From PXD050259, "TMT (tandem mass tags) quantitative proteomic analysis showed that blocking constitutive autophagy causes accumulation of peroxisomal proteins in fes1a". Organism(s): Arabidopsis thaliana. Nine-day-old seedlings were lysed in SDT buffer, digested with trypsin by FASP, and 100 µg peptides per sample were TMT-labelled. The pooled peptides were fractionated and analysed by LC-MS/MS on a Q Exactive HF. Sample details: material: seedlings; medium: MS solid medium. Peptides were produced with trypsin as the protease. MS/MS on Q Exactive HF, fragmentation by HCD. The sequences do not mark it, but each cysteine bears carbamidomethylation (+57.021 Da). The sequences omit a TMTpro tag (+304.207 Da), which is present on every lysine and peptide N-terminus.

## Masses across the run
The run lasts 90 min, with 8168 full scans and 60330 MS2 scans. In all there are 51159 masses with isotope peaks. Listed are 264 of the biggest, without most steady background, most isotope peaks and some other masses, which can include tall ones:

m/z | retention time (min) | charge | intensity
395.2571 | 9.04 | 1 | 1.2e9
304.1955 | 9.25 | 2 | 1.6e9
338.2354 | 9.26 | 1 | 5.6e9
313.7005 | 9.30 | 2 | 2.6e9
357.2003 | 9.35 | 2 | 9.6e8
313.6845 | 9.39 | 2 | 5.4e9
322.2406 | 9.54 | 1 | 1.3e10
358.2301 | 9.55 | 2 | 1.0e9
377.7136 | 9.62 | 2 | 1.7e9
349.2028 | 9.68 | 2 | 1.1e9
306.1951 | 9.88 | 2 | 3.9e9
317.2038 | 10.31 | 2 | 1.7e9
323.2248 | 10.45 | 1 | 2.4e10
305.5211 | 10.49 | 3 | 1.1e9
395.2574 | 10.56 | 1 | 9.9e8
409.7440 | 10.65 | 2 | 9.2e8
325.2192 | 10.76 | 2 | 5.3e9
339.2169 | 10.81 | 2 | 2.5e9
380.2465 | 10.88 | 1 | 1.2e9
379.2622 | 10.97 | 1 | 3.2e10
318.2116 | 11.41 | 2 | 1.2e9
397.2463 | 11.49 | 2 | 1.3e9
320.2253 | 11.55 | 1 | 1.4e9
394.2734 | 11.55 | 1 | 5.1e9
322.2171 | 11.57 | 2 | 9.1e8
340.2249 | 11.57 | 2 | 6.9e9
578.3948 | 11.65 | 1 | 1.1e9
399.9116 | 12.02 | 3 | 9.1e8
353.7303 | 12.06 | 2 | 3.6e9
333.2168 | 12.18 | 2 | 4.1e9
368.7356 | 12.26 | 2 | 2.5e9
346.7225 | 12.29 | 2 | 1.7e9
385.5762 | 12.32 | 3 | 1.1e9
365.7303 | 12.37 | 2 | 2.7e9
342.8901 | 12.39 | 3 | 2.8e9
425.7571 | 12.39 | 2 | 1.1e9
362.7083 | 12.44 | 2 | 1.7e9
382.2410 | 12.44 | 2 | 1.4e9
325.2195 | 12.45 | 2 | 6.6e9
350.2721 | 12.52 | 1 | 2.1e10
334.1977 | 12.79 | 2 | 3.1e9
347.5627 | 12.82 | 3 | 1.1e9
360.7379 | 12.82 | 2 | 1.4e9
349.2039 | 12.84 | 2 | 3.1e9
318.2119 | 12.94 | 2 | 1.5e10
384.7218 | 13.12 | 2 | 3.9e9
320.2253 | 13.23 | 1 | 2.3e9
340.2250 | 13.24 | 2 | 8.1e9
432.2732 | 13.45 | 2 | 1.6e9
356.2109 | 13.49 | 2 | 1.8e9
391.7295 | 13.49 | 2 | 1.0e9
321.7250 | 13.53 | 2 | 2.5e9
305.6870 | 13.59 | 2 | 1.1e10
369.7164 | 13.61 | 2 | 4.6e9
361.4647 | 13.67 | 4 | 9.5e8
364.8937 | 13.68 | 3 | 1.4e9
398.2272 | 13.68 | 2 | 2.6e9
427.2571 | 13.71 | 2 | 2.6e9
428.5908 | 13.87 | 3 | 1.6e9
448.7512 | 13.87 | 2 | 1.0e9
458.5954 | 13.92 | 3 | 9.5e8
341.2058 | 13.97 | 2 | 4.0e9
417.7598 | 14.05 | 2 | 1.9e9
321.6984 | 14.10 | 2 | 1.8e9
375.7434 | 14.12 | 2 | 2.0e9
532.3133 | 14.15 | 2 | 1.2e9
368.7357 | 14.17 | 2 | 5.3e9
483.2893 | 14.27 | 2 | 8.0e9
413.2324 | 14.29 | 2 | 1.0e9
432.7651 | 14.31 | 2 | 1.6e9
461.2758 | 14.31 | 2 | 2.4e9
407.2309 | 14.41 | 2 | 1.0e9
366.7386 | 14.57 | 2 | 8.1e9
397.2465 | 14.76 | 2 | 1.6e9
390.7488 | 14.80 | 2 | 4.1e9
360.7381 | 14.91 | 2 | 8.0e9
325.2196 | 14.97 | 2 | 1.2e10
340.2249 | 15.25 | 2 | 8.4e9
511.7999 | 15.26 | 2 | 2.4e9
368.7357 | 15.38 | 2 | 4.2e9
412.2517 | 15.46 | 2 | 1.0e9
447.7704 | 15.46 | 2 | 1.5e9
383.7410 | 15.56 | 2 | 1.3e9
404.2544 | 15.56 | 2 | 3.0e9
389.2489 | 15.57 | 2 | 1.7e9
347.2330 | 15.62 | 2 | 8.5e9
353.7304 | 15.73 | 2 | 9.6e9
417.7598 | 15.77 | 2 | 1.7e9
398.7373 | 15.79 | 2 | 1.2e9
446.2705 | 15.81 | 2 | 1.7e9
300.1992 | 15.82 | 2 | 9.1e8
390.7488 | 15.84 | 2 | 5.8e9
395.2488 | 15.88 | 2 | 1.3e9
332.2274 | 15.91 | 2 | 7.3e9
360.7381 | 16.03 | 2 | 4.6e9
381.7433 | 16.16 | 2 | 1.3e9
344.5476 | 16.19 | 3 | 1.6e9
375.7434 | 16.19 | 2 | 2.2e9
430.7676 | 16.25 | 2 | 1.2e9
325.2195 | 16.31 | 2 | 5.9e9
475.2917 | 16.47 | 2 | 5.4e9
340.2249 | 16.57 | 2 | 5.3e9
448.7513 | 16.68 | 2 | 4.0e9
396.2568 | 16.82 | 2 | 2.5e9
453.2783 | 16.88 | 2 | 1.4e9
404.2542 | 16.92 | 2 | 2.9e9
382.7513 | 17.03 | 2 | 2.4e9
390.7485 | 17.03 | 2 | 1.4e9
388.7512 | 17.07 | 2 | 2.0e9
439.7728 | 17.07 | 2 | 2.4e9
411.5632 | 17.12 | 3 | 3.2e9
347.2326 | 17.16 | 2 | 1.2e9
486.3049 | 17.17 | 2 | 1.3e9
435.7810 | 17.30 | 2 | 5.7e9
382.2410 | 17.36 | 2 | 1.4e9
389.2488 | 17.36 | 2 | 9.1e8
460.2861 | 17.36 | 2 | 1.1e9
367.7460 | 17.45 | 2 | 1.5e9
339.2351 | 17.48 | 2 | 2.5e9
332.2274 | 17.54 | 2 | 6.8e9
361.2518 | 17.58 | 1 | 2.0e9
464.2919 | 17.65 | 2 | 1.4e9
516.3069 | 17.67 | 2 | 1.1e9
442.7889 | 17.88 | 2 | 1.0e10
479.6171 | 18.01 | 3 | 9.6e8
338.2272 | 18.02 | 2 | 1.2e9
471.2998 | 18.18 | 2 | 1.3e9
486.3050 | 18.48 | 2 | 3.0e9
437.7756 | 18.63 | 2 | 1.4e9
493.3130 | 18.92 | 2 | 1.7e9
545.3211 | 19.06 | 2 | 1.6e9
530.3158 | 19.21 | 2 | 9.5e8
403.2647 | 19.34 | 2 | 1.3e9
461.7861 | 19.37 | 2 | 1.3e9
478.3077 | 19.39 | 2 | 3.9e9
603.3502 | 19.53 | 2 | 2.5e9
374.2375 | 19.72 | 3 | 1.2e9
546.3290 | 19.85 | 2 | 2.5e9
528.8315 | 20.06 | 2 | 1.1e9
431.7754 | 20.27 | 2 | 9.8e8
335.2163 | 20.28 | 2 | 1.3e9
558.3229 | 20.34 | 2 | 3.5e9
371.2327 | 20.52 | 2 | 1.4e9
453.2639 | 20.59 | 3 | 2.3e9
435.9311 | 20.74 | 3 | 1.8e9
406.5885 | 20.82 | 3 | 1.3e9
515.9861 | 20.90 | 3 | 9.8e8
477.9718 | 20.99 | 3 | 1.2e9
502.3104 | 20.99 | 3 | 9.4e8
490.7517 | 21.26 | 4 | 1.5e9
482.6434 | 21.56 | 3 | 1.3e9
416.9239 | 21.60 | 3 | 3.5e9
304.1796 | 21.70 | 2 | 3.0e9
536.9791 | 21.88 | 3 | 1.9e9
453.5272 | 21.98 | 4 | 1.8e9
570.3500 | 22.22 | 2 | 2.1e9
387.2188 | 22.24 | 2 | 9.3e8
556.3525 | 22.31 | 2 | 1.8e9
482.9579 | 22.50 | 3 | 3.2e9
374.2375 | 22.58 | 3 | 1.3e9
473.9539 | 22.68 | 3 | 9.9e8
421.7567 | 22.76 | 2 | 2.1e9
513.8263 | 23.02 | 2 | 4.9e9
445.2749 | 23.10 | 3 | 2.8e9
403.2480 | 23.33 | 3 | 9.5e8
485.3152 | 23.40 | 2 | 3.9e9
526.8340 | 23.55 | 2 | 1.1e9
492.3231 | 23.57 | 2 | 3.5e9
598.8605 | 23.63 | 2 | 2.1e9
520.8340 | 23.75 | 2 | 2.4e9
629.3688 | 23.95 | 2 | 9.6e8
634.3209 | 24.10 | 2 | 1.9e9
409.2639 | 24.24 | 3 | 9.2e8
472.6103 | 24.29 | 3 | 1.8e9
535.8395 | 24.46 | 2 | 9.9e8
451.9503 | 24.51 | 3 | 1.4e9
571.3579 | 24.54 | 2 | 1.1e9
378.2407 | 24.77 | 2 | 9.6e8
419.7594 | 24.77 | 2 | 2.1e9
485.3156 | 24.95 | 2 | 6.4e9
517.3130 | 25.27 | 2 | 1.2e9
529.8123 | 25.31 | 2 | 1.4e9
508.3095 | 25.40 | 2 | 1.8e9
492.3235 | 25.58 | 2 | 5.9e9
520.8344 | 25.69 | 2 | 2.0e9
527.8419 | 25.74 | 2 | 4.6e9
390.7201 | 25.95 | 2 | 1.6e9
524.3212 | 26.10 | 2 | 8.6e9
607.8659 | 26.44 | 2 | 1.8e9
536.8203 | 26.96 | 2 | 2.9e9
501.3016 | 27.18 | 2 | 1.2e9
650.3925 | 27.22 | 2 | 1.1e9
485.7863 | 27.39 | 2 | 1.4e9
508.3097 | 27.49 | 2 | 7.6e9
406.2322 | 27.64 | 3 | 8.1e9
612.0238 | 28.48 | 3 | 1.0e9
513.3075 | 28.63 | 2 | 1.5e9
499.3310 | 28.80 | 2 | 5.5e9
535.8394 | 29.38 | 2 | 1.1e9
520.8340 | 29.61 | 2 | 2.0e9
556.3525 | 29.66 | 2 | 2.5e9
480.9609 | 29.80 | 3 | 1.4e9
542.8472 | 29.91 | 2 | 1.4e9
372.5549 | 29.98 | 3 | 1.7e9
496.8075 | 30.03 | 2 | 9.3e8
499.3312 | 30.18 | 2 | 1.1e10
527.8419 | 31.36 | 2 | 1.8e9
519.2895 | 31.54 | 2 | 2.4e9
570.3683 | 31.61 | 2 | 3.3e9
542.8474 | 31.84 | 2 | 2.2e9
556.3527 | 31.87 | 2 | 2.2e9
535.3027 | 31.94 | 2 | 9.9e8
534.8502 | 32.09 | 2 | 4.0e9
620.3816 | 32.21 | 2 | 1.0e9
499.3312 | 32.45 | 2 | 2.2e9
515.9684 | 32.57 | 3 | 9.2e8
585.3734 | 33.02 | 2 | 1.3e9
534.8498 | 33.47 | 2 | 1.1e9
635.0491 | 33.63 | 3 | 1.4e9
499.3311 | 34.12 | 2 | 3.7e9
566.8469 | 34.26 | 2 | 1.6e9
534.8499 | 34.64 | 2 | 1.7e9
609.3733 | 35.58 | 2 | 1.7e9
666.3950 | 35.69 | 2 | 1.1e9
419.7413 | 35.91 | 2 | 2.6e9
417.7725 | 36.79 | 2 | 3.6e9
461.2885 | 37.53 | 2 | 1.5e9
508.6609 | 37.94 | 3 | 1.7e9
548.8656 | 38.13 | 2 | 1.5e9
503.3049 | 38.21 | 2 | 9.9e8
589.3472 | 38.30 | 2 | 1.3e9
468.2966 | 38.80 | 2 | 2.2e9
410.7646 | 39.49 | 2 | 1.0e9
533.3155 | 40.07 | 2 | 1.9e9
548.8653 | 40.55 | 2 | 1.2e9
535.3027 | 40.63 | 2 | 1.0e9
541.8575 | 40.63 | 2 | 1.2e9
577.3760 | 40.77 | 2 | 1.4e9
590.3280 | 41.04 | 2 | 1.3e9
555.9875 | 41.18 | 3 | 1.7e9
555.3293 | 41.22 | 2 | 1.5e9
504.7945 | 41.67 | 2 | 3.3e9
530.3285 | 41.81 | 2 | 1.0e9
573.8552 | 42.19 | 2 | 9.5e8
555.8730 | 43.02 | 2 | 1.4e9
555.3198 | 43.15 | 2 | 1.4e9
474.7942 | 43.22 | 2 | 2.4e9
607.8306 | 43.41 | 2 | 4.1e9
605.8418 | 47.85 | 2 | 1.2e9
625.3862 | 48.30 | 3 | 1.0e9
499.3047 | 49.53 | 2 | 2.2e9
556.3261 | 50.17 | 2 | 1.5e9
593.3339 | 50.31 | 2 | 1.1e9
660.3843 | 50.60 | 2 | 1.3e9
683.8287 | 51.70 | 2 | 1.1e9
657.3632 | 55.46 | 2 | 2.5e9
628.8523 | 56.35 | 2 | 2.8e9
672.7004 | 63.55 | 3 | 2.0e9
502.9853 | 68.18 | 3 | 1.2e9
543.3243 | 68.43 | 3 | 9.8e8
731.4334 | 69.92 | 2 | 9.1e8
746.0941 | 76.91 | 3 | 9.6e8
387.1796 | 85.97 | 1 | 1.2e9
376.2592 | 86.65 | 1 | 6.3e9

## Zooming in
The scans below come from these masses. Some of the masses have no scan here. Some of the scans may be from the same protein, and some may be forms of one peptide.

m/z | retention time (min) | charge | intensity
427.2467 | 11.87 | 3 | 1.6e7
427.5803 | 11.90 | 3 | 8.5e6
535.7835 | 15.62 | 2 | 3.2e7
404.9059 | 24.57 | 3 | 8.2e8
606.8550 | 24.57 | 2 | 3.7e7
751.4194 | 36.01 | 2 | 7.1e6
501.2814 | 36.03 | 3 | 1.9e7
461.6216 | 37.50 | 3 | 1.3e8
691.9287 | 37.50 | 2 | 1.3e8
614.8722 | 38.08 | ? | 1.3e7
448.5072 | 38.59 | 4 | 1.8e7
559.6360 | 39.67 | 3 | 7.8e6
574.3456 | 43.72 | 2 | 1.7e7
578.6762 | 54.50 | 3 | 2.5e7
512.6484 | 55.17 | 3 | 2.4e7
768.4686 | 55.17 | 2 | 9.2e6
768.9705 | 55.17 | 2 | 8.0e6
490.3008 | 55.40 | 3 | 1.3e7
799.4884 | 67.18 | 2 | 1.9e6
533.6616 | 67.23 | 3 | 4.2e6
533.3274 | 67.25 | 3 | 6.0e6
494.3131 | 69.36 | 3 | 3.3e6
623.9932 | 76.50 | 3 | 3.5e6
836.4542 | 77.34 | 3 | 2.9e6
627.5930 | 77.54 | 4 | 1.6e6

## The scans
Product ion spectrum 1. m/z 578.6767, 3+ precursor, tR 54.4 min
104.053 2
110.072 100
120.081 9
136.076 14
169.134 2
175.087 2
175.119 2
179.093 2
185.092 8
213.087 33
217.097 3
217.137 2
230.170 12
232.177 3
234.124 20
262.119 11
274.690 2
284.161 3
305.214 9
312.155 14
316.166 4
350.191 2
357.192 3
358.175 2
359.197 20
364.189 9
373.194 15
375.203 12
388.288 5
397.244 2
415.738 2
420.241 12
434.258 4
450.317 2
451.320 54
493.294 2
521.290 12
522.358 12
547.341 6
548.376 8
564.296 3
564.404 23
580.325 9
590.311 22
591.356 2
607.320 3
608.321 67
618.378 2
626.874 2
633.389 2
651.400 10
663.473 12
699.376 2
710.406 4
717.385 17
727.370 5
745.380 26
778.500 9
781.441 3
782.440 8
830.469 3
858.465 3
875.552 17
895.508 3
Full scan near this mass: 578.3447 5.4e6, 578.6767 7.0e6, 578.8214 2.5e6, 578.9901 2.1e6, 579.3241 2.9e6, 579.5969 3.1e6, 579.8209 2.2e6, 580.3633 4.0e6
Best hit: DTSHIPDVLK as its M+1 isotope
Chance of being right: 0.99
Could also be: nothing close
Source protein: Lipid phosphate phosphatase gamma (LPPG, Q6NLA5)
Fragment annotation: 110.072: Imm-H | 608.321: b3 | 451.320: y1 | 213.087: int(PD) | 745.380: b4 | 564.404: y2 | 590.311: b3-18 | 875.552: y5 | 717.385: a4 | 373.194: b4^2 | 312.155: int(PDV) | 420.241: b1 | 521.290: b2 | 663.473: y3 | 305.214: cleaved tag | 778.500: y4 | 364.189: b4-18^2 | 580.325: a3 | 185.092: int(PD-28) | 727.370: b4-18 | 830.469: a5 | 858.465: b5 | 493.294: a2

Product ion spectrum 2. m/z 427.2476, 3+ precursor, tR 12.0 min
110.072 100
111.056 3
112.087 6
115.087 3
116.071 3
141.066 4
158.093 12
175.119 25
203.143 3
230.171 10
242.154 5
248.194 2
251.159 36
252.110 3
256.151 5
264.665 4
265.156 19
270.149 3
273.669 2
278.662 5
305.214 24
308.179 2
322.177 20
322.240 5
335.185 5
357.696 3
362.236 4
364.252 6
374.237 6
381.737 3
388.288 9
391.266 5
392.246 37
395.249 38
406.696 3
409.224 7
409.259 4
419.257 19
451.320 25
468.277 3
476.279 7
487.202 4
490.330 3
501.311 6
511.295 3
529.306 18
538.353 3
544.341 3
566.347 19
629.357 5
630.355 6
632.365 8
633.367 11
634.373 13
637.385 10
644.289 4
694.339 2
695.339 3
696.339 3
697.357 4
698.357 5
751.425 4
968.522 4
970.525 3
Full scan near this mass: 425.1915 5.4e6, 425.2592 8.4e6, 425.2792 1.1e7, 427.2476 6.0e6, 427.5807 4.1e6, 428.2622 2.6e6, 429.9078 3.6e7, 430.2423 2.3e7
Best hit: SHGGADK
Chance of being right: 0.75
Could also be: nothing close
Fragment annotation: 110.072: Imm-H | 392.246: b1 | 451.320: y1 | 305.214: cleaved tag | 322.177: b4^2 | 265.156: b2^2 | 566.347: y2 | 529.306: b2 | 637.385: y3 | 364.252: a1 | 501.311: a2 | 256.151: b2-18^2 | 751.425: y5 | 252.110: int(HGG) | 511.295: b2-18 | 357.696: b5^2

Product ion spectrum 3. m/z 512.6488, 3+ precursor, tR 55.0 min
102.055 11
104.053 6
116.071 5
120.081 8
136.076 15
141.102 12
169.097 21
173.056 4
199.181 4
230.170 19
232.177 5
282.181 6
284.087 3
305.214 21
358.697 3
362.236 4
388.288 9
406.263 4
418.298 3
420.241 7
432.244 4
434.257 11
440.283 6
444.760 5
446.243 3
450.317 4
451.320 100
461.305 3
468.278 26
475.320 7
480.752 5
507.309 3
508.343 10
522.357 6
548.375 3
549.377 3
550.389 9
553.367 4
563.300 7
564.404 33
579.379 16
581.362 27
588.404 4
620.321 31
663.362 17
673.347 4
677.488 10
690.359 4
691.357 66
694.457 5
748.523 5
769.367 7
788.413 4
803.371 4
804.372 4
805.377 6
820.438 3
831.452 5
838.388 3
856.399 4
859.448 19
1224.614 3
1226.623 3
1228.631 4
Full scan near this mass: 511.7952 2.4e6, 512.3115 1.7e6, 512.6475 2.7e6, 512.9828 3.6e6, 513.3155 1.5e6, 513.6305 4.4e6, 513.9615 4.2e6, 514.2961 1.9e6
Best hit: EEGAPALLK
Chance of being right: 0.99
Could also be: nothing close
Source protein: S-adenosylmethionine carrier 1, chloroplastic/mitochondrial (SAMC1, Q94AG6)
Fragment annotation: 451.320: y1 | 691.357: b4 | 564.404: y2 | 620.321: b3 | 169.097: int(AP) | 305.214: cleaved tag | 859.448: b6 | 663.362: a4 | 141.102: int(AP-28) | 434.257: b1 | 102.055: Imm-E | 677.488: y3 | 563.300: b2 | 282.181: int(PAL) | 748.523: y4 | 831.452: a6 | 673.347: b4-18 | 406.263: a1 | 788.413: b5

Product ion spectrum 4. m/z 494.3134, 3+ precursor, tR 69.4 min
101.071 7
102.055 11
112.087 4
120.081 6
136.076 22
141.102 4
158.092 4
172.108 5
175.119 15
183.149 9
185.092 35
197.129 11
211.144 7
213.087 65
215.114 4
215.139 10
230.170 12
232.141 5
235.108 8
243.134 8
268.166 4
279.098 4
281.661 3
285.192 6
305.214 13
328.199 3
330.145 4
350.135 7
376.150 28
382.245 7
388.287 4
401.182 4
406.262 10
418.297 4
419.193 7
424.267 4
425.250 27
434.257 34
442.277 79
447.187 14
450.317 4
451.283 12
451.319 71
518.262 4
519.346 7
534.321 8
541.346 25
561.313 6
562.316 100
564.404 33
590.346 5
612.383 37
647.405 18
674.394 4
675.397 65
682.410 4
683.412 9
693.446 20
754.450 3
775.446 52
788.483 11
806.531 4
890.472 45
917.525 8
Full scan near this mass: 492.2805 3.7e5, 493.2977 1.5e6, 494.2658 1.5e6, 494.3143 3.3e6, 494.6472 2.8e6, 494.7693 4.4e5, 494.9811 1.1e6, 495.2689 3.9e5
Best hit: EQLLELK
Chance of being right: 0.99
Could also be: nothing close
Source protein: Eukaryotic translation initiation factor isoform 4G-1 (EIF(ISO)4G1, Q93ZT6)
Fragment annotation: 562.316: b2 | 451.319: y1 | 675.397: b3 | 434.257: b1 | 564.404: y2 | 693.446: y3 | 647.405: a3 | 305.214: cleaved tag | 788.483: b4 | 102.055: Imm-E | 406.262: a1 | 534.321: a2 | 917.525: b5 | 101.071: Imm-Q | 806.531: y4

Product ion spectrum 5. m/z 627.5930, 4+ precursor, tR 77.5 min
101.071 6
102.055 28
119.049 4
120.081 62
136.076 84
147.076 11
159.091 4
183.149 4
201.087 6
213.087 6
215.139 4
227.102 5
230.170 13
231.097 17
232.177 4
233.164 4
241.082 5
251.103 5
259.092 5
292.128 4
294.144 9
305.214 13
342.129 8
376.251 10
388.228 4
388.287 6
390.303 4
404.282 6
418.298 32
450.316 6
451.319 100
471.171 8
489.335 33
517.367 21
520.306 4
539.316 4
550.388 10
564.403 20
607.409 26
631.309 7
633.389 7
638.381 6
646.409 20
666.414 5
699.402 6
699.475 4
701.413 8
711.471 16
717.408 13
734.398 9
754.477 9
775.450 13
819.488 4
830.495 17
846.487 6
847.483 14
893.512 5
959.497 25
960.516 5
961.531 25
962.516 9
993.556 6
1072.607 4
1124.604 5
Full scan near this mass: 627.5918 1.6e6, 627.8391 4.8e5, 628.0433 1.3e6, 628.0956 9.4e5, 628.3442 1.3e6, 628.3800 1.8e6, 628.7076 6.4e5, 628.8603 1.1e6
Best hit: LVEEADYQSTAELFGVK
Chance of being right: 0.99
Could also be: nothing close
Source protein: Eukaryotic translation initiation factor 3 subunit J (At5g37475, Q8GRX2)
Fragment annotation: 451.319: y1 | 136.076: Imm-Y | 120.081: Imm-F | 418.298: b1 | 102.055: Imm-E | 607.409: y3 | 517.367: b2 | 646.409: b3 | 231.097: int(EE-28) | 775.450: b4 | 305.214: cleaved tag | 550.388: y2 | 754.477: y4 | 101.071: Imm-Q | 846.487: b5 | 201.087: int(EA) | 259.092: int(EE) | 241.082: int(EE-18) | 390.303: a1 | 292.128: int(YQ)

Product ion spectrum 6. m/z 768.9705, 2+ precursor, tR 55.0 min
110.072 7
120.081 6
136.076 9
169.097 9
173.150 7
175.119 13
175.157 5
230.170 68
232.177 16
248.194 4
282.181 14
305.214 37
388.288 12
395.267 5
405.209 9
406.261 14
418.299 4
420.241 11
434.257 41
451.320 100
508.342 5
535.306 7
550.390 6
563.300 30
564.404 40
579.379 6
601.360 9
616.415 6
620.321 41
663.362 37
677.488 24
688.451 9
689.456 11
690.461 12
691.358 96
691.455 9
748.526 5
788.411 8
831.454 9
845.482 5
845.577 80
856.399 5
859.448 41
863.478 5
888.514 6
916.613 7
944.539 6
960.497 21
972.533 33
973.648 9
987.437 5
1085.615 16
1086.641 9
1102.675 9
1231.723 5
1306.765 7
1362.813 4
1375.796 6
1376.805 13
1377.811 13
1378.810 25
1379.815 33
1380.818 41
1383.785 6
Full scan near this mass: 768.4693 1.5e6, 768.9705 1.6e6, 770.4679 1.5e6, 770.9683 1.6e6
Best hit: EEGAPALLK as its M+1 isotope
Chance of being right: 0.99
Could also be: nothing close
Source protein: S-adenosylmethionine carrier 1, chloroplastic/mitochondrial (SAMC1, Q94AG6)
Fragment annotation: 451.320: y1 | 691.358: b4 | 845.577: y5 | 859.448: b6 | 434.257: b1 | 620.321: b3 | 564.404: y2 | 305.214: cleaved tag | 663.362: a4 | 972.533: b7 | 563.300: b2 | 677.488: y3 | 1085.615: b8 | 406.261: a1 | 282.181: int(PAL) | 169.097: int(AP) | 831.454: a6 | 1102.675: y8 | 788.411: b5 | 916.613: y6 | 535.306: a2 | 944.539: a7 | 748.526: y4 | 395.267: int(PALL)

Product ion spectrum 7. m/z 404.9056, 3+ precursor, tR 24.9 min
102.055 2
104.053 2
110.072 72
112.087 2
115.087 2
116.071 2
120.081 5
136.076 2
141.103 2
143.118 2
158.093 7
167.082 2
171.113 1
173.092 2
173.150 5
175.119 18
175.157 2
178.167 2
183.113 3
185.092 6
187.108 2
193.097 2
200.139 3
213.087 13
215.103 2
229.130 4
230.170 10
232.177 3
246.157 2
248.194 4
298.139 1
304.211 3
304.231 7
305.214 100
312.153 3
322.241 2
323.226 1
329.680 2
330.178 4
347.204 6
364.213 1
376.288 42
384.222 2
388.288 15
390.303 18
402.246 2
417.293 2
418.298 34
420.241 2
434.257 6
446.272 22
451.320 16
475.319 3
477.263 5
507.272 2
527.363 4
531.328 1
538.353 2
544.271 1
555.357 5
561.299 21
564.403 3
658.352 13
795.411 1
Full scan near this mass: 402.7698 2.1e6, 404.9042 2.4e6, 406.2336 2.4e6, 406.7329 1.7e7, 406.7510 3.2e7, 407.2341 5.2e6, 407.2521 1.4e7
Best hit: LHPDVTAR
Chance of being right: 0.99
Could also be: nothing close
Source protein: Large ribosomal subunit protein bL9c (AT9943_LOCUS12757, A0A7G2EQ94)
Fragment annotation: 305.214: cleaved tag | 110.072: Imm-H | 418.298: b1 | 446.272: y4 | 561.299: y5 | 390.303: a1 | 175.119: y1 | 213.087: int(PD) | 658.352: y6 | 158.093: y1-17 | 347.204: y3 | 185.092: int(PD-28) | 555.357: b2 | 330.178: y3-17 | 527.363: a2 | 229.130: y2-17 | 312.153: int(PDV) | 329.680: y6^2 | 187.108: int(DV-28) | 246.157: y2 | 112.087: Imm-R-17 | 384.222: b4^2 | 173.092: int(TA) | 215.103: int(DV) | 544.271: y5-17 | 795.411: y7

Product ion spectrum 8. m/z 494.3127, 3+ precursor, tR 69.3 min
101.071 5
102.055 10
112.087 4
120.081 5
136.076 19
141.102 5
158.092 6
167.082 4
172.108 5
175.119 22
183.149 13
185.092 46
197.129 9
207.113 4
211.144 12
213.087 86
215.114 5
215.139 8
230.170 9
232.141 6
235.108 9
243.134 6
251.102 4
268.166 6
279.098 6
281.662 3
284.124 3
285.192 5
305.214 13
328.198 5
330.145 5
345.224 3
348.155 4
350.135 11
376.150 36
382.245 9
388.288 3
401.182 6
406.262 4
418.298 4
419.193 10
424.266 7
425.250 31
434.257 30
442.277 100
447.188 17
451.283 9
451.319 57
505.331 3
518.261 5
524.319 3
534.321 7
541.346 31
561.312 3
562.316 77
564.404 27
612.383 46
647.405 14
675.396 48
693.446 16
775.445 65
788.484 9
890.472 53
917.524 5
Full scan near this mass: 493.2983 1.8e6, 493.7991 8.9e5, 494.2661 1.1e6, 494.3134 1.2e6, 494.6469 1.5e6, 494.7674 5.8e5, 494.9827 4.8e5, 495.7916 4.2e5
The same precursor as scan 4 and at about the same time. Recurring here: that scan's b1, b2, b3, b4, b5, y1, y2 and y3.
Best hit: EQLLELK
Chance of being right: 0.99
Could also be: nothing close
Source protein: Eukaryotic translation initiation factor isoform 4G-1 (EIF(ISO)4G1, Q93ZT6)
Fragment annotation: 562.316: b2 | 451.319: y1 | 675.396: b3 | 434.257: b1 | 564.404: y2 | 693.446: y3 | 647.405: a3 | 305.214: cleaved tag | 102.055: Imm-E | 788.484: b4 | 534.321: a2 | 101.071: Imm-Q | 917.524: b5 | 406.262: a1

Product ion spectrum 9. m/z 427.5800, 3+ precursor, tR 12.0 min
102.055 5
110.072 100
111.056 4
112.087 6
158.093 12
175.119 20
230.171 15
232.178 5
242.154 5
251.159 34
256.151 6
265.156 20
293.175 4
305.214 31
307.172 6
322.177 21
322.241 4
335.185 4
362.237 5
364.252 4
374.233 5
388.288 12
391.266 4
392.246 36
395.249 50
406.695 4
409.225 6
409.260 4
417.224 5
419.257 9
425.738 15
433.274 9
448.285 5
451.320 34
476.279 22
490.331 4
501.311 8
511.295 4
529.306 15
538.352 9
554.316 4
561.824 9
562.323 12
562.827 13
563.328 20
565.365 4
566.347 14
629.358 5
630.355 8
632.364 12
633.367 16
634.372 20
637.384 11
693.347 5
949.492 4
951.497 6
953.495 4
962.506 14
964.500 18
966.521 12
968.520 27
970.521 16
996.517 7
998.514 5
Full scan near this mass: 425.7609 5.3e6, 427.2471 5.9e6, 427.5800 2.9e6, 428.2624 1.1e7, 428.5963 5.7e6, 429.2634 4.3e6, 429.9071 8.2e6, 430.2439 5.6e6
Best hit: SGHGADK as its M+1 isotope
Chance of being right: 0.60
Could also be: SHGGADK as its M+1 isotope (prob. 0.10)
Source protein: Transcription factor GTE5, chloroplastic (GTE5, Q8H1D7), if the peptide is right
Fragment annotation for the leading candidate: 110.072: Imm-H | 392.246: b1 | 451.320: y1 | 305.214: cleaved tag | 322.177: b4^2 | 566.347: y2 | 637.384: y3 | 364.252: a1

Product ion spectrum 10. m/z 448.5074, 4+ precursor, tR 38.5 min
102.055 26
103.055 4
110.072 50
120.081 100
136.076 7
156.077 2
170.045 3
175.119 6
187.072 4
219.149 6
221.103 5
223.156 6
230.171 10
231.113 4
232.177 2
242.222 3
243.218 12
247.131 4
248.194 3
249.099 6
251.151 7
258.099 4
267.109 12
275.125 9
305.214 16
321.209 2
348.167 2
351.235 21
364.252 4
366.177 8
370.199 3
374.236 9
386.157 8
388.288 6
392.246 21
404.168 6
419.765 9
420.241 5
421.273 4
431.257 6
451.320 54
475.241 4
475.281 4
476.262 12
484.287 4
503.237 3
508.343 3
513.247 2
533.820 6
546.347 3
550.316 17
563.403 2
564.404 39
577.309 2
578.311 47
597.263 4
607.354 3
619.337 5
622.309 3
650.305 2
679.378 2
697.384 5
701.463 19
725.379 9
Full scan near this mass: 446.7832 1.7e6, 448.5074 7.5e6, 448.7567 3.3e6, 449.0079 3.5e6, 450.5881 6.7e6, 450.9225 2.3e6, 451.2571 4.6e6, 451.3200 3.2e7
Best hit: SGEFVEHHLK
Chance of being right: 0.99
Could also be: nothing close
Source protein: Calnexin homolog 2 (At5g07340, Q38798)
Fragment annotation: 120.081: Imm-F | 451.320: y1 | 110.072: Imm-H | 578.311: b3 | 564.404: y2 | 102.055: Imm-E | 392.246: b1 | 351.235: y3^2 | 701.463: y3 | 550.316: a3 | 305.214: cleaved tag | 267.109: int(EH) | 725.379: b4 | 419.765: y4^2 | 275.125: int(HH) | 366.177: int(VEH) | 386.157: int(EHH-18) | 251.151: int(HL) | 404.168: int(EHH) | 431.257: b2-18 | 223.156: int(HL-28) | 533.820: y6^2 | 249.099: int(EH-18) | 697.384: a4 | 475.281: y5-18^2 | 187.072: int(GE) | 484.287: y5^2 | 421.273: a2 | 364.252: a1 | 247.131: int(HH-28) | 503.237: int(VEHH) | 607.354: y7^2 | 513.247: int(FVEH) | 348.167: int(VEH-18)

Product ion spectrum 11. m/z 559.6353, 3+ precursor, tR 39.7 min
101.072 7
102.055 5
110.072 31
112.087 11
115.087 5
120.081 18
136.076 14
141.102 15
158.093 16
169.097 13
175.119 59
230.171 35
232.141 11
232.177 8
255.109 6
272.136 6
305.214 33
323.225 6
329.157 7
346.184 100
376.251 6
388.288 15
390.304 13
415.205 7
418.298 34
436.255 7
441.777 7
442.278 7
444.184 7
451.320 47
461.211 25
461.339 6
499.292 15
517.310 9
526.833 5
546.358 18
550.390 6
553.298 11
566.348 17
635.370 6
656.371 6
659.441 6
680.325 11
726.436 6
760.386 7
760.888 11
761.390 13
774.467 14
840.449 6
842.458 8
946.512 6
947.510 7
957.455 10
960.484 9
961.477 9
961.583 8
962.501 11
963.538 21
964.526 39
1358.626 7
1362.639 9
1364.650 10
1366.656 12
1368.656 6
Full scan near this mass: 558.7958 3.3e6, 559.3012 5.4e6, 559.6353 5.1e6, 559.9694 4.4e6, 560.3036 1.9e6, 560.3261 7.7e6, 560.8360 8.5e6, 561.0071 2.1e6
Best hit: MEDDRFQK
Chance of being right: 0.90
Could also be: nothing close
Source protein: Eukaryotic translation initiation factor isoform 4G-1 (EIF(ISO)4G1, Q93ZT6)
Fragment annotation: 451.320: y1 | 305.214: cleaved tag | 120.081: Imm-F | 499.292: y5^2 | 680.325: b3 | 112.087: Imm-R-17 | 442.278: y4^2 13C | 436.255: b1 | 441.777: y4^2 | 101.072: Imm-Q | 102.055: Imm-E

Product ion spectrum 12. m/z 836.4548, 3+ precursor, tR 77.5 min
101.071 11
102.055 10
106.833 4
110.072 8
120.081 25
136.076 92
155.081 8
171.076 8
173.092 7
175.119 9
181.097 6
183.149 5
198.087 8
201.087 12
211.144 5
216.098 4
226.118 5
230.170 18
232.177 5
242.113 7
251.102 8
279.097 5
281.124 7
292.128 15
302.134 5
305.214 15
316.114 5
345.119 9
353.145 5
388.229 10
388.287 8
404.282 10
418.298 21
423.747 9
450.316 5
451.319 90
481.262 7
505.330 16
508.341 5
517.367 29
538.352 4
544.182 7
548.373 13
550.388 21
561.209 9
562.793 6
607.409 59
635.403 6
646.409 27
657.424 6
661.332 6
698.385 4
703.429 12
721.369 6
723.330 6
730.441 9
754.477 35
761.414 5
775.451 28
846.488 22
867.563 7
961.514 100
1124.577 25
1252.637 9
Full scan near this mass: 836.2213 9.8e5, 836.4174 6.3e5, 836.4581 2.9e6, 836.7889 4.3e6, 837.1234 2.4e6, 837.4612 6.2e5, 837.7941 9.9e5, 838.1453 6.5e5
Same neutral mass as scan 5, at another charge and at about the same time. Recurring here: that scan's b2, b3, b4, b5, y1, y2, y3 and y4.
Best hit: LVEEADYQSTAELFGVK
Chance of being right: 0.99
Could also be: nothing close
Source protein: Eukaryotic translation initiation factor 3 subunit J (At5g37475, Q8GRX2)
Fragment annotation: 961.514: b6 | 136.076: Imm-Y | 451.319: y1 | 607.409: y3 | 754.477: y4 | 517.367: b2 | 775.451: b4 | 646.409: b3 | 120.081: Imm-F | 1124.577: b7 | 846.488: b5 | 550.388: y2 | 418.298: b1 | 305.214: cleaved tag | 292.128: int(YQ) | 201.087: int(EA) | 101.071: Imm-Q | 102.055: Imm-E | 1252.637: b8 | 155.081: int(TA-18) | 251.102: int(DY-28) | 198.087: int(QS-18) | 867.563: y5 | 173.092: int(TA) | 316.114: int(EAD) | 279.097: int(DY) | 302.134: int(TAE) | 216.098: int(QS)

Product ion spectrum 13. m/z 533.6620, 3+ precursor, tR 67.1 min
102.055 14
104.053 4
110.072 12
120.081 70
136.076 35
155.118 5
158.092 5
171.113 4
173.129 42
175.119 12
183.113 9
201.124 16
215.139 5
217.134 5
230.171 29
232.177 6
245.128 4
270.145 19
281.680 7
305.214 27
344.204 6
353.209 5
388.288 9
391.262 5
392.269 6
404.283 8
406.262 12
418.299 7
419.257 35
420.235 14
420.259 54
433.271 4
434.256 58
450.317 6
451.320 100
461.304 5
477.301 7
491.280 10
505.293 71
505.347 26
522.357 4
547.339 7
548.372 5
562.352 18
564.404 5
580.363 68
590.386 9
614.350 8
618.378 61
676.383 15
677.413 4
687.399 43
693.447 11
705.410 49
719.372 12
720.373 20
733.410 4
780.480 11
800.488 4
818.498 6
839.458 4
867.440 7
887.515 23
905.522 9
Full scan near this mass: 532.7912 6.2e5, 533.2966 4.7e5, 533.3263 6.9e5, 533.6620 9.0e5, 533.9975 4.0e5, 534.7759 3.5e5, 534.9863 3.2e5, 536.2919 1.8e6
Best hit: EAISLSLEK as its M+1 isotope
Chance of being right: 0.99
Could also be: nothing close
Source protein: Eukaryotic translation initiation factor isoform 4G-1 (EIF(ISO)4G1, Q93ZT6)
Fragment annotation: 451.320: y1 | 505.293: b2 | 580.363: y2 | 618.378: b3 | 434.256: b1 | 705.410: b4 | 687.399: b4-18 | 173.129: int(IS-28) | 305.214: cleaved tag | 887.515: b6-18 | 562.352: y2-18 | 201.124: int(IS) | 102.055: Imm-E | 406.262: a1 | 693.447: y3 | 780.480: y4 | 183.113: int(IS-18) | 590.386: a3 | 905.522: b6 | 547.339: y7^2 | 477.301: a2 | 281.680: y2-18^2 | 818.498: b5 | 800.488: b5-18 | 677.413: a4

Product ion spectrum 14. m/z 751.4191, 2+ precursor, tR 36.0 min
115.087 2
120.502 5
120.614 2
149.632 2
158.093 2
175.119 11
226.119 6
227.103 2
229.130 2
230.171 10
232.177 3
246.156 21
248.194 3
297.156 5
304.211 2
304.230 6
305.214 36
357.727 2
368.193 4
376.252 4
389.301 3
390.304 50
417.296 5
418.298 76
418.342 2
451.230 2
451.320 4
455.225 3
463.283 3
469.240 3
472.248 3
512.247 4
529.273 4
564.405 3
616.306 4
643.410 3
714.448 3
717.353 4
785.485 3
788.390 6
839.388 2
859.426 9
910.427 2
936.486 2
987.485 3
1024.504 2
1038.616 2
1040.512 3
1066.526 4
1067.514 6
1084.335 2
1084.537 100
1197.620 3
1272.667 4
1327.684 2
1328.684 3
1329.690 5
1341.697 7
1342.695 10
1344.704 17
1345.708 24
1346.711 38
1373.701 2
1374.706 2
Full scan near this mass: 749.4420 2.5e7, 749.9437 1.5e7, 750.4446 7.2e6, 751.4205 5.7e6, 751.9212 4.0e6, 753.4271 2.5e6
Best hit: IPQAATSGPEAR
Chance of being right: 0.99
Could also be: nothing close
Source protein: Large ribosomal subunit protein bL9c (AT9943_LOCUS12757, A0A7G2EQ94)
Fragment annotation: 1084.537: y11 | 418.298: b1 | 390.304: a1 | 305.214: cleaved tag | 246.156: y2 | 175.119: y1 | 859.426: y9 | 1067.514: y11-17 | 226.119: int(PQ) | 788.390: y8 | 297.156: int(PQA) | 529.273: y5 | 616.306: y6 | 368.193: int(PQAA) | 1066.526: y11-18 | 717.353: y7 | 512.247: y5-17 | 472.248: y4 | 455.225: y4-17 | 987.485: y10 | 643.410: b3 | 785.485: b5 | 469.240: int(PQAAT) | 714.448: b4 | 158.093: y1-17 | 227.103: int(PE) | 229.130: y2-17

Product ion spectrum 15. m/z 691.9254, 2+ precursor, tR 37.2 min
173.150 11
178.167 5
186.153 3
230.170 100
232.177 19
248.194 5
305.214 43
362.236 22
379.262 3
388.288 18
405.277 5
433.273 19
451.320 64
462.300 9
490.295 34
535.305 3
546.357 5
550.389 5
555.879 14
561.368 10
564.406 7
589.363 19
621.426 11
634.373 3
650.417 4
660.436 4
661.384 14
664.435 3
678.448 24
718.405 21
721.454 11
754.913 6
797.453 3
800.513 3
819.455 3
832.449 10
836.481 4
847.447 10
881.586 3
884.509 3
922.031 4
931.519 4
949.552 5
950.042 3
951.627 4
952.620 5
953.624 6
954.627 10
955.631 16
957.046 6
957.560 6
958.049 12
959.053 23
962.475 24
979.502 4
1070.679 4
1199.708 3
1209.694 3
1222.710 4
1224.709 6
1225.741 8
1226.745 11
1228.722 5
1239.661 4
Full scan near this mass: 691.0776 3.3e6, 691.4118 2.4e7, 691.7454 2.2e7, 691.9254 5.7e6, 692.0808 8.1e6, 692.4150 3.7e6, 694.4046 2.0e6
Best hit: QLDGNVK as its M+1 isotope
Chance of being right: 0.99
Could also be: nothing close
Source protein: Eukaryotic translation initiation factor isoform 4G-1 (EIF(ISO)4G1, Q93ZT6)
Fragment annotation: 451.320: y1 | 305.214: cleaved tag | 718.405: b4 | 433.273: b1 | 661.384: b3 | 721.454: y4 | 832.449: b5 | 550.389: y2 | 405.277: a1 | 546.357: b2 | 836.481: y5 | 931.519: b6 | 664.435: y3 | 819.455: y5-17

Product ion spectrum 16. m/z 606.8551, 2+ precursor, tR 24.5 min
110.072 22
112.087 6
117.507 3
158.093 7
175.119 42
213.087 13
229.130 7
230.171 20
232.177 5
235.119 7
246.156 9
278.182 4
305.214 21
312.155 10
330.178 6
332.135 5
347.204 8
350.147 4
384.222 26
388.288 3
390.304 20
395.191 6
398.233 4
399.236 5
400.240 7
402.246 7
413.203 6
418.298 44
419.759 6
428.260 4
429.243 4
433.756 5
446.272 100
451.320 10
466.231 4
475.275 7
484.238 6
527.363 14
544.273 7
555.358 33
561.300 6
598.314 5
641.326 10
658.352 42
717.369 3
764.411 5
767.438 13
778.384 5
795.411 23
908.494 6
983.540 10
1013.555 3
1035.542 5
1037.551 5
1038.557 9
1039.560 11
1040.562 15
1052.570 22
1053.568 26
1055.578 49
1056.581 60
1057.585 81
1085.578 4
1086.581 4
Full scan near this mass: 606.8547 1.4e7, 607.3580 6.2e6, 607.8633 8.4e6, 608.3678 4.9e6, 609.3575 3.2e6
The same neutral mass as scan 7, in a different charge state and at about the same time. The peaks in common include scan 7's b4^2, y1, y2, y3, y4, y5, y6 and y7.
Best hit: LHPDVTAR
Chance of being right: 0.99
Could also be: nothing close
Source protein: Large ribosomal subunit protein bL9c (AT9943_LOCUS12757, A0A7G2EQ94)
Fragment annotation: 446.272: y4 | 418.298: b1 | 175.119: y1 | 658.352: y6 | 555.358: b2 | 384.222: b4^2 | 795.411: y7 | 110.072: Imm-H | 305.214: cleaved tag | 390.304: a1 | 527.363: a2 | 767.438: b4 | 213.087: int(PD) | 641.326: y6-17 | 312.155: int(PDV) | 246.156: y2 | 347.204: y3 | 229.130: y2-17 | 158.093: y1-17 | 544.273: y5-17 | 235.119: int(HP) | 475.275: b6-18^2 | 413.203: int(PDVT) | 112.087: Imm-R-17 | 484.238: int(PDVTA) | 330.178: y3-17 | 561.300: y5 | 778.384: y7-17 | 433.756: b5^2 | 350.147: int(HPD) | 429.243: y4-17 | 428.260: y4-18

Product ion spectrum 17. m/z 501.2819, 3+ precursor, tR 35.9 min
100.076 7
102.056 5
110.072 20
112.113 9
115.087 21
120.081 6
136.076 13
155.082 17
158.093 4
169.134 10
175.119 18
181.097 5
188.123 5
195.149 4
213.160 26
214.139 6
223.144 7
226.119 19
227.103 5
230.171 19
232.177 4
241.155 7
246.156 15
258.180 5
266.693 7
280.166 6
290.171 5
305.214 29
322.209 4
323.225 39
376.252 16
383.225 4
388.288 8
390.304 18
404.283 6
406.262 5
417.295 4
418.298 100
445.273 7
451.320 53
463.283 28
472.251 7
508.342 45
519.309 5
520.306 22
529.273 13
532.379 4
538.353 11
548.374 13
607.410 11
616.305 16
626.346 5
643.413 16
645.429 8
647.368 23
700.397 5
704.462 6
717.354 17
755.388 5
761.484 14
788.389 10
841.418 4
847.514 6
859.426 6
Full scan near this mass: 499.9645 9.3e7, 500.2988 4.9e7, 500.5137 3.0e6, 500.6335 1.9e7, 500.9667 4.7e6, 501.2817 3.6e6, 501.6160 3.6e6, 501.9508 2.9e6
Same neutral mass as scan 14, at another charge and at about the same time. The peaks in common include that scan's y1, y2, y4, y5, y6, y7, y8 and y9.
Best hit: IPQAATSGPEAR
Chance of being right: 0.99
Could also be: nothing close
Source protein: Large ribosomal subunit protein bL9c (AT9943_LOCUS12757, A0A7G2EQ94)
Fragment annotation: 418.298: b1 | 305.214: cleaved tag | 390.304: a1 | 175.119: y1 | 717.354: y7 | 616.305: y6 | 643.413: b3 | 246.156: y2 | 529.273: y5 | 788.389: y8 | 472.251: y4 | 859.426: y9 | 102.056: Imm-E | 841.418: y9-18 | 158.093: y1-17

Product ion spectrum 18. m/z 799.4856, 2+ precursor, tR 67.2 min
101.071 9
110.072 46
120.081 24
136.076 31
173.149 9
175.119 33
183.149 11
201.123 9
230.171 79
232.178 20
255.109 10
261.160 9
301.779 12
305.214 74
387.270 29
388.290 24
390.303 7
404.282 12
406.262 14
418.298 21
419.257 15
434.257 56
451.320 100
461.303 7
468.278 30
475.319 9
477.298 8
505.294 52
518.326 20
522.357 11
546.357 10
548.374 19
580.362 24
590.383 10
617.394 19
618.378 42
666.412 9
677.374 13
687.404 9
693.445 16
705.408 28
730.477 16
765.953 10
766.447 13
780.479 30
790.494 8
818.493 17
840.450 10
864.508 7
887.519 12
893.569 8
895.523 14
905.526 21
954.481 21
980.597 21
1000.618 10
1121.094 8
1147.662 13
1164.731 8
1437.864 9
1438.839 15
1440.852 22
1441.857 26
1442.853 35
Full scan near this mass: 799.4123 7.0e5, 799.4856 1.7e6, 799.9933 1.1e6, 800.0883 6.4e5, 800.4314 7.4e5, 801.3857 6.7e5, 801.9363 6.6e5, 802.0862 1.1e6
Best hit: EAISLSLEK
Chance of being right: 0.99
Could also be: nothing close
Source protein: Eukaryotic translation initiation factor isoform 4G-1 (EIF(ISO)4G1, Q93ZT6)
Fragment annotation: 451.320: y1 | 305.214: cleaved tag | 434.257: b1 | 505.294: b2 | 618.378: b3 | 780.479: y4 | 705.408: b4 | 580.362: y2 | 905.526: b6 | 980.597: y6 | 818.493: b5 | 693.445: y3 | 406.262: a1 | 1147.662: b8 | 887.519: b6-18 | 590.383: a3 | 687.404: b4-18 | 790.494: a5 | 893.569: y5 | 477.298: a2

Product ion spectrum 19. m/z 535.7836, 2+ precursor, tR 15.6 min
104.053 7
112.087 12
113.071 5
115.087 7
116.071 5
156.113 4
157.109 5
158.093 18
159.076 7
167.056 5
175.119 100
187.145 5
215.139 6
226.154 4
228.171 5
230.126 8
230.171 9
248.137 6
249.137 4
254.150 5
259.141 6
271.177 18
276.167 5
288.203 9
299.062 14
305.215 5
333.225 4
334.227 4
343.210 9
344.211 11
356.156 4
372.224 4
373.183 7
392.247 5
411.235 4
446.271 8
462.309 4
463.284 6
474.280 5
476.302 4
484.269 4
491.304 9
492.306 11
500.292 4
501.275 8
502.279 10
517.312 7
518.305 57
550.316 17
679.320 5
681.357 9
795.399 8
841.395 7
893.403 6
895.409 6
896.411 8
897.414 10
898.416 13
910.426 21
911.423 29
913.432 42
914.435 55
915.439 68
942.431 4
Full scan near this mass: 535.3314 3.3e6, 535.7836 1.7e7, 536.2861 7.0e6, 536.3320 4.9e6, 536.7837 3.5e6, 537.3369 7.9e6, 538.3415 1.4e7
Best hit: SASMNTR
Chance of being right: 0.99
Could also be: nothing close
Source protein: Eukaryotic translation initiation factor isoform 4G-1 (EIF(ISO)4G1, Q93ZT6)
Fragment annotation: 175.119: y1 | 158.093: y1-17 | 550.316: b3 | 112.087: Imm-R-17 | 681.357: b4 | 795.399: b5 | 104.053: Imm-M | 373.183: y3-17 | 259.141: y2-17 | 463.284: b2 | 157.109: y1-18 | 276.167: y2 | 392.247: b1 | 679.320: y6 | 305.215: cleaved tag

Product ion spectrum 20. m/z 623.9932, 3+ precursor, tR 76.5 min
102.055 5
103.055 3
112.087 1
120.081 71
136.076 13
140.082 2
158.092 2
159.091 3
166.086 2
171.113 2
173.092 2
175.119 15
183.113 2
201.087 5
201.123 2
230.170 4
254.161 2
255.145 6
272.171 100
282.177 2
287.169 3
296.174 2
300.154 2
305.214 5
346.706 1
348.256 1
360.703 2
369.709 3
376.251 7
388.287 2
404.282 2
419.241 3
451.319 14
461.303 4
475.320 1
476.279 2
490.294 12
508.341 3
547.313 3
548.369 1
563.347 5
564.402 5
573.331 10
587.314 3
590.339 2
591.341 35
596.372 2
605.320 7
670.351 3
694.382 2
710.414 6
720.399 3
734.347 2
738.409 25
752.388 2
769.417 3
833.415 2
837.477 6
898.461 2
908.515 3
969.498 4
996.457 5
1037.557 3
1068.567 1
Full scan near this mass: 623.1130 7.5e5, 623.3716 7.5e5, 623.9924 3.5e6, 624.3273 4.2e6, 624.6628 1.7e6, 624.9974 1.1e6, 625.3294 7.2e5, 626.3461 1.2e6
Best hit: ANTFVAEVM[+15.9949]SLDPR
Chance of being right: 0.99
Could also be: nothing close
Source protein: Malate dehydrogenase 1, peroxisomal (PMDH1, O82399)
Fragment annotation: 272.171: y2 | 120.081: Imm-F | 591.341: b3 | 738.409: b4 | 175.119: y1 | 490.294: b2 | 573.331: b3-18 | 376.251: b1 | 837.477: b5 | 710.414: a4 | 255.145: y2-17 | 201.087: int(AE) | 305.214: cleaved tag | 102.055: Imm-E | 563.347: a3 | 969.498: y9-64 | 670.351: y6-64 | 908.515: b6 | 720.399: b4-18 | 587.314: y5 | 769.417: y7-64 | 1037.557: b7 | 171.113: int(VA) | 254.161: y2-18 | 898.461: y8-64 | 300.154: int(VAE) | 734.347: y6 | 201.123: int(SL) | 173.092: int(AE-28) | 183.113: int(SL-18) | 158.092: y1-17 | 833.415: y7 | 1068.567: y10-64 | 112.087: Imm-R-17 | 348.256: a1

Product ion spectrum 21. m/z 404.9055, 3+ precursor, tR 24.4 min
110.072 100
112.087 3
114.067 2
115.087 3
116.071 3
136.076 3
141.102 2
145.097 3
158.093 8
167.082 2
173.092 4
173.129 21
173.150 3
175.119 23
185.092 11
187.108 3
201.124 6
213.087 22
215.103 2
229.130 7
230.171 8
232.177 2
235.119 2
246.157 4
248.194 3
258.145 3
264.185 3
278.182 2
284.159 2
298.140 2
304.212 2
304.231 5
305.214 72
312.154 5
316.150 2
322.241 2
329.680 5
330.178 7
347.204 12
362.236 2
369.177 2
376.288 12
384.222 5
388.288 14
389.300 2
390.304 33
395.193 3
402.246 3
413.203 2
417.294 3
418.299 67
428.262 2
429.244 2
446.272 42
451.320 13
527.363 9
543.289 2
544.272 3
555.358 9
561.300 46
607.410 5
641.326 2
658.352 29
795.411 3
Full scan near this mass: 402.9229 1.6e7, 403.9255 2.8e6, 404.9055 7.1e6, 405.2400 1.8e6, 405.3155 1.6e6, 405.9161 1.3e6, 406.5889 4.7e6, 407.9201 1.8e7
The same precursor as scan 7. Shared peaks include that scan's y1, y2, y3, y4, y5, y6, y6^2 and y7.
Best hit: LHPDVTAR
Chance of being right: 0.99
Could also be: nothing close
Source protein: Large ribosomal subunit protein bL9c (AT9943_LOCUS12757, A0A7G2EQ94)
Fragment annotation: 110.072: Imm-H | 305.214: cleaved tag | 418.299: b1 | 561.300: y5 | 446.272: y4 | 390.304: a1 | 658.352: y6 | 175.119: y1 | 213.087: int(PD) | 173.129: int(VT-28) | 347.204: y3 | 185.092: int(PD-28) | 527.363: a2 | 555.358: b2 | 158.093: y1-17 | 330.178: y3-17 | 229.130: y2-17 | 201.124: int(VT) | 312.154: int(PDV) | 329.680: y6^2 | 384.222: b4^2 | 246.157: y2 | 173.092: int(TA) | 795.411: y7 | 112.087: Imm-R-17 | 544.272: y5-17 | 187.108: int(DV-28) | 145.097: int(TA-28) | 316.150: int(DVT) | 215.103: int(DV) | 298.140: int(DVT-18) | 413.203: int(PDVT) | 641.326: y6-17 | 278.182: b2^2 | 428.262: y4-18 | 429.244: y4-17 | 235.119: int(HP) | 543.289: y5-18

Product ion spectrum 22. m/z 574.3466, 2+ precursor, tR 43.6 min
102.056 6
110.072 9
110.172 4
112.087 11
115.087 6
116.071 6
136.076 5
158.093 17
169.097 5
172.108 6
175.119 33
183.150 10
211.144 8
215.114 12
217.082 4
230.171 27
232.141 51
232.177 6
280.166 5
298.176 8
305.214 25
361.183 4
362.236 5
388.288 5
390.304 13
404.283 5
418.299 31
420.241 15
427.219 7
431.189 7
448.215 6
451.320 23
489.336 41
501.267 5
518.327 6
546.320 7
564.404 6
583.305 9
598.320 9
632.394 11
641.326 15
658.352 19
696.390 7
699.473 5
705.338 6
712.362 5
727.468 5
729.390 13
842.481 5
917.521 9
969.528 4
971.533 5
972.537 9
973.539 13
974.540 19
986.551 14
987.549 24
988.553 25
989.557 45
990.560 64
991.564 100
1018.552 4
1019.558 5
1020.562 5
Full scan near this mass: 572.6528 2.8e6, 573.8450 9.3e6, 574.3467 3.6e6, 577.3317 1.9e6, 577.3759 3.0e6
Best hit: LAPLSEGR as its M+1 isotope
Chance of being right: 0.99
Could also be: nothing close
Source protein: Large ribosomal subunit protein bL9c (AT9943_LOCUS12757, A0A7G2EQ94)
Fragment annotation: 232.141: y2 | 489.336: b2 | 175.119: y1 | 418.299: b1 | 305.214: cleaved tag | 658.352: y6 | 158.093: y1-17 | 641.326: y6-17 | 729.390: y7 | 390.304: a1 | 215.114: y2-17 | 112.087: Imm-R-17 | 298.176: int(PLS) | 427.219: int(PLSE) | 431.189: y4-17 | 448.215: y4 | 102.056: Imm-E | 699.473: b4 | 712.362: y7-17 | 280.166: int(PLS-18) | 361.183: y3

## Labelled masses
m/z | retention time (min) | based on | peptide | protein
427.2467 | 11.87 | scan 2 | SHGGADK (uncertain) | -
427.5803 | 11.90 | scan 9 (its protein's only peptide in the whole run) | SGHGADK as its M+1 isotope (uncertain) | GTE5, if the peptide is right (rests on one peptide)
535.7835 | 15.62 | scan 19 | SASMNTR | EIF(ISO)4G1
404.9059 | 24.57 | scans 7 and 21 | LHPDVTAR | Large ribosomal subunit protein bL9c (A0A7G2EQ94)
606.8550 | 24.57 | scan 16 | LHPDVTAR | Large ribosomal subunit protein bL9c (A0A7G2EQ94)
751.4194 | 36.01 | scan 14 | IPQAATSGPEAR | Large ribosomal subunit protein bL9c (A0A7G2EQ94)
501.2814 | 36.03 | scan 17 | IPQAATSGPEAR | Large ribosomal subunit protein bL9c (A0A7G2EQ94)
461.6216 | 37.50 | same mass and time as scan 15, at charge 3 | QLDGNVK as its M+1 isotope | EIF(ISO)4G1
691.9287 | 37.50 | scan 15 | QLDGNVK as its M+1 isotope | EIF(ISO)4G1
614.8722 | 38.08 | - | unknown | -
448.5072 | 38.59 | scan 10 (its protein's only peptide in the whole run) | SGEFVEHHLK | At5g07340 (rests on one peptide)
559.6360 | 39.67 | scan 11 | MEDDRFQK | EIF(ISO)4G1
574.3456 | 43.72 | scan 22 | LAPLSEGR as its M+1 isotope | Large ribosomal subunit protein bL9c (A0A7G2EQ94)
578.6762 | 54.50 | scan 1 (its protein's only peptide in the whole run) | DTSHIPDVLK as its M+1 isotope | LPPG (rests on one peptide)
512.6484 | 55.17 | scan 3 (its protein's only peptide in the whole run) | EEGAPALLK | SAMC1 (rests on one peptide)
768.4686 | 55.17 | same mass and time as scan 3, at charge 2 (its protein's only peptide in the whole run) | EEGAPALLK | SAMC1 (rests on one peptide)
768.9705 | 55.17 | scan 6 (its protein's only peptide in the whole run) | EEGAPALLK as its M+1 isotope | SAMC1 (rests on one peptide)
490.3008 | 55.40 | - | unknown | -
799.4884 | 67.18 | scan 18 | EAISLSLEK | EIF(ISO)4G1
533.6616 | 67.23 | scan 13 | EAISLSLEK as its M+1 isotope | EIF(ISO)4G1
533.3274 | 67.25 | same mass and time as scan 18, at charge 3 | EAISLSLEK | EIF(ISO)4G1
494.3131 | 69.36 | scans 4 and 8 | EQLLELK | EIF(ISO)4G1
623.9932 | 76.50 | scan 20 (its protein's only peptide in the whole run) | ANTFVAEVM[+15.9949]SLDPR | PMDH1 (rests on one peptide)
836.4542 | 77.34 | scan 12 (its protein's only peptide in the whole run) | LVEEADYQSTAELFGVK | Eukaryotic translation initiation factor 3 subunit J (Q8GRX2) (rests on one peptide)
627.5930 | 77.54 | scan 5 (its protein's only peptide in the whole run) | LVEEADYQSTAELFGVK | Eukaryotic translation initiation factor 3 subunit J (Q8GRX2) (rests on one peptide)

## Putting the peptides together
- Scans 4, 8, 11, 13, 15, 18 and 19: 5 peptides of Eukaryotic translation initiation factor isoform 4G-1 (EIF(ISO)4G1, Q93ZT6). These scans cover residues 75-81, 396-402, 548-554, 656-664 and 740-747 of its 780 residues.
- Scans 7, 14, 16, 17, 21 and 22: 3 peptides of Large ribosomal subunit protein bL9c (AT9943_LOCUS12757, A0A7G2EQ94). These scans cover residues 441-448, 473-484 and 1006-1013 of its 1021 residues.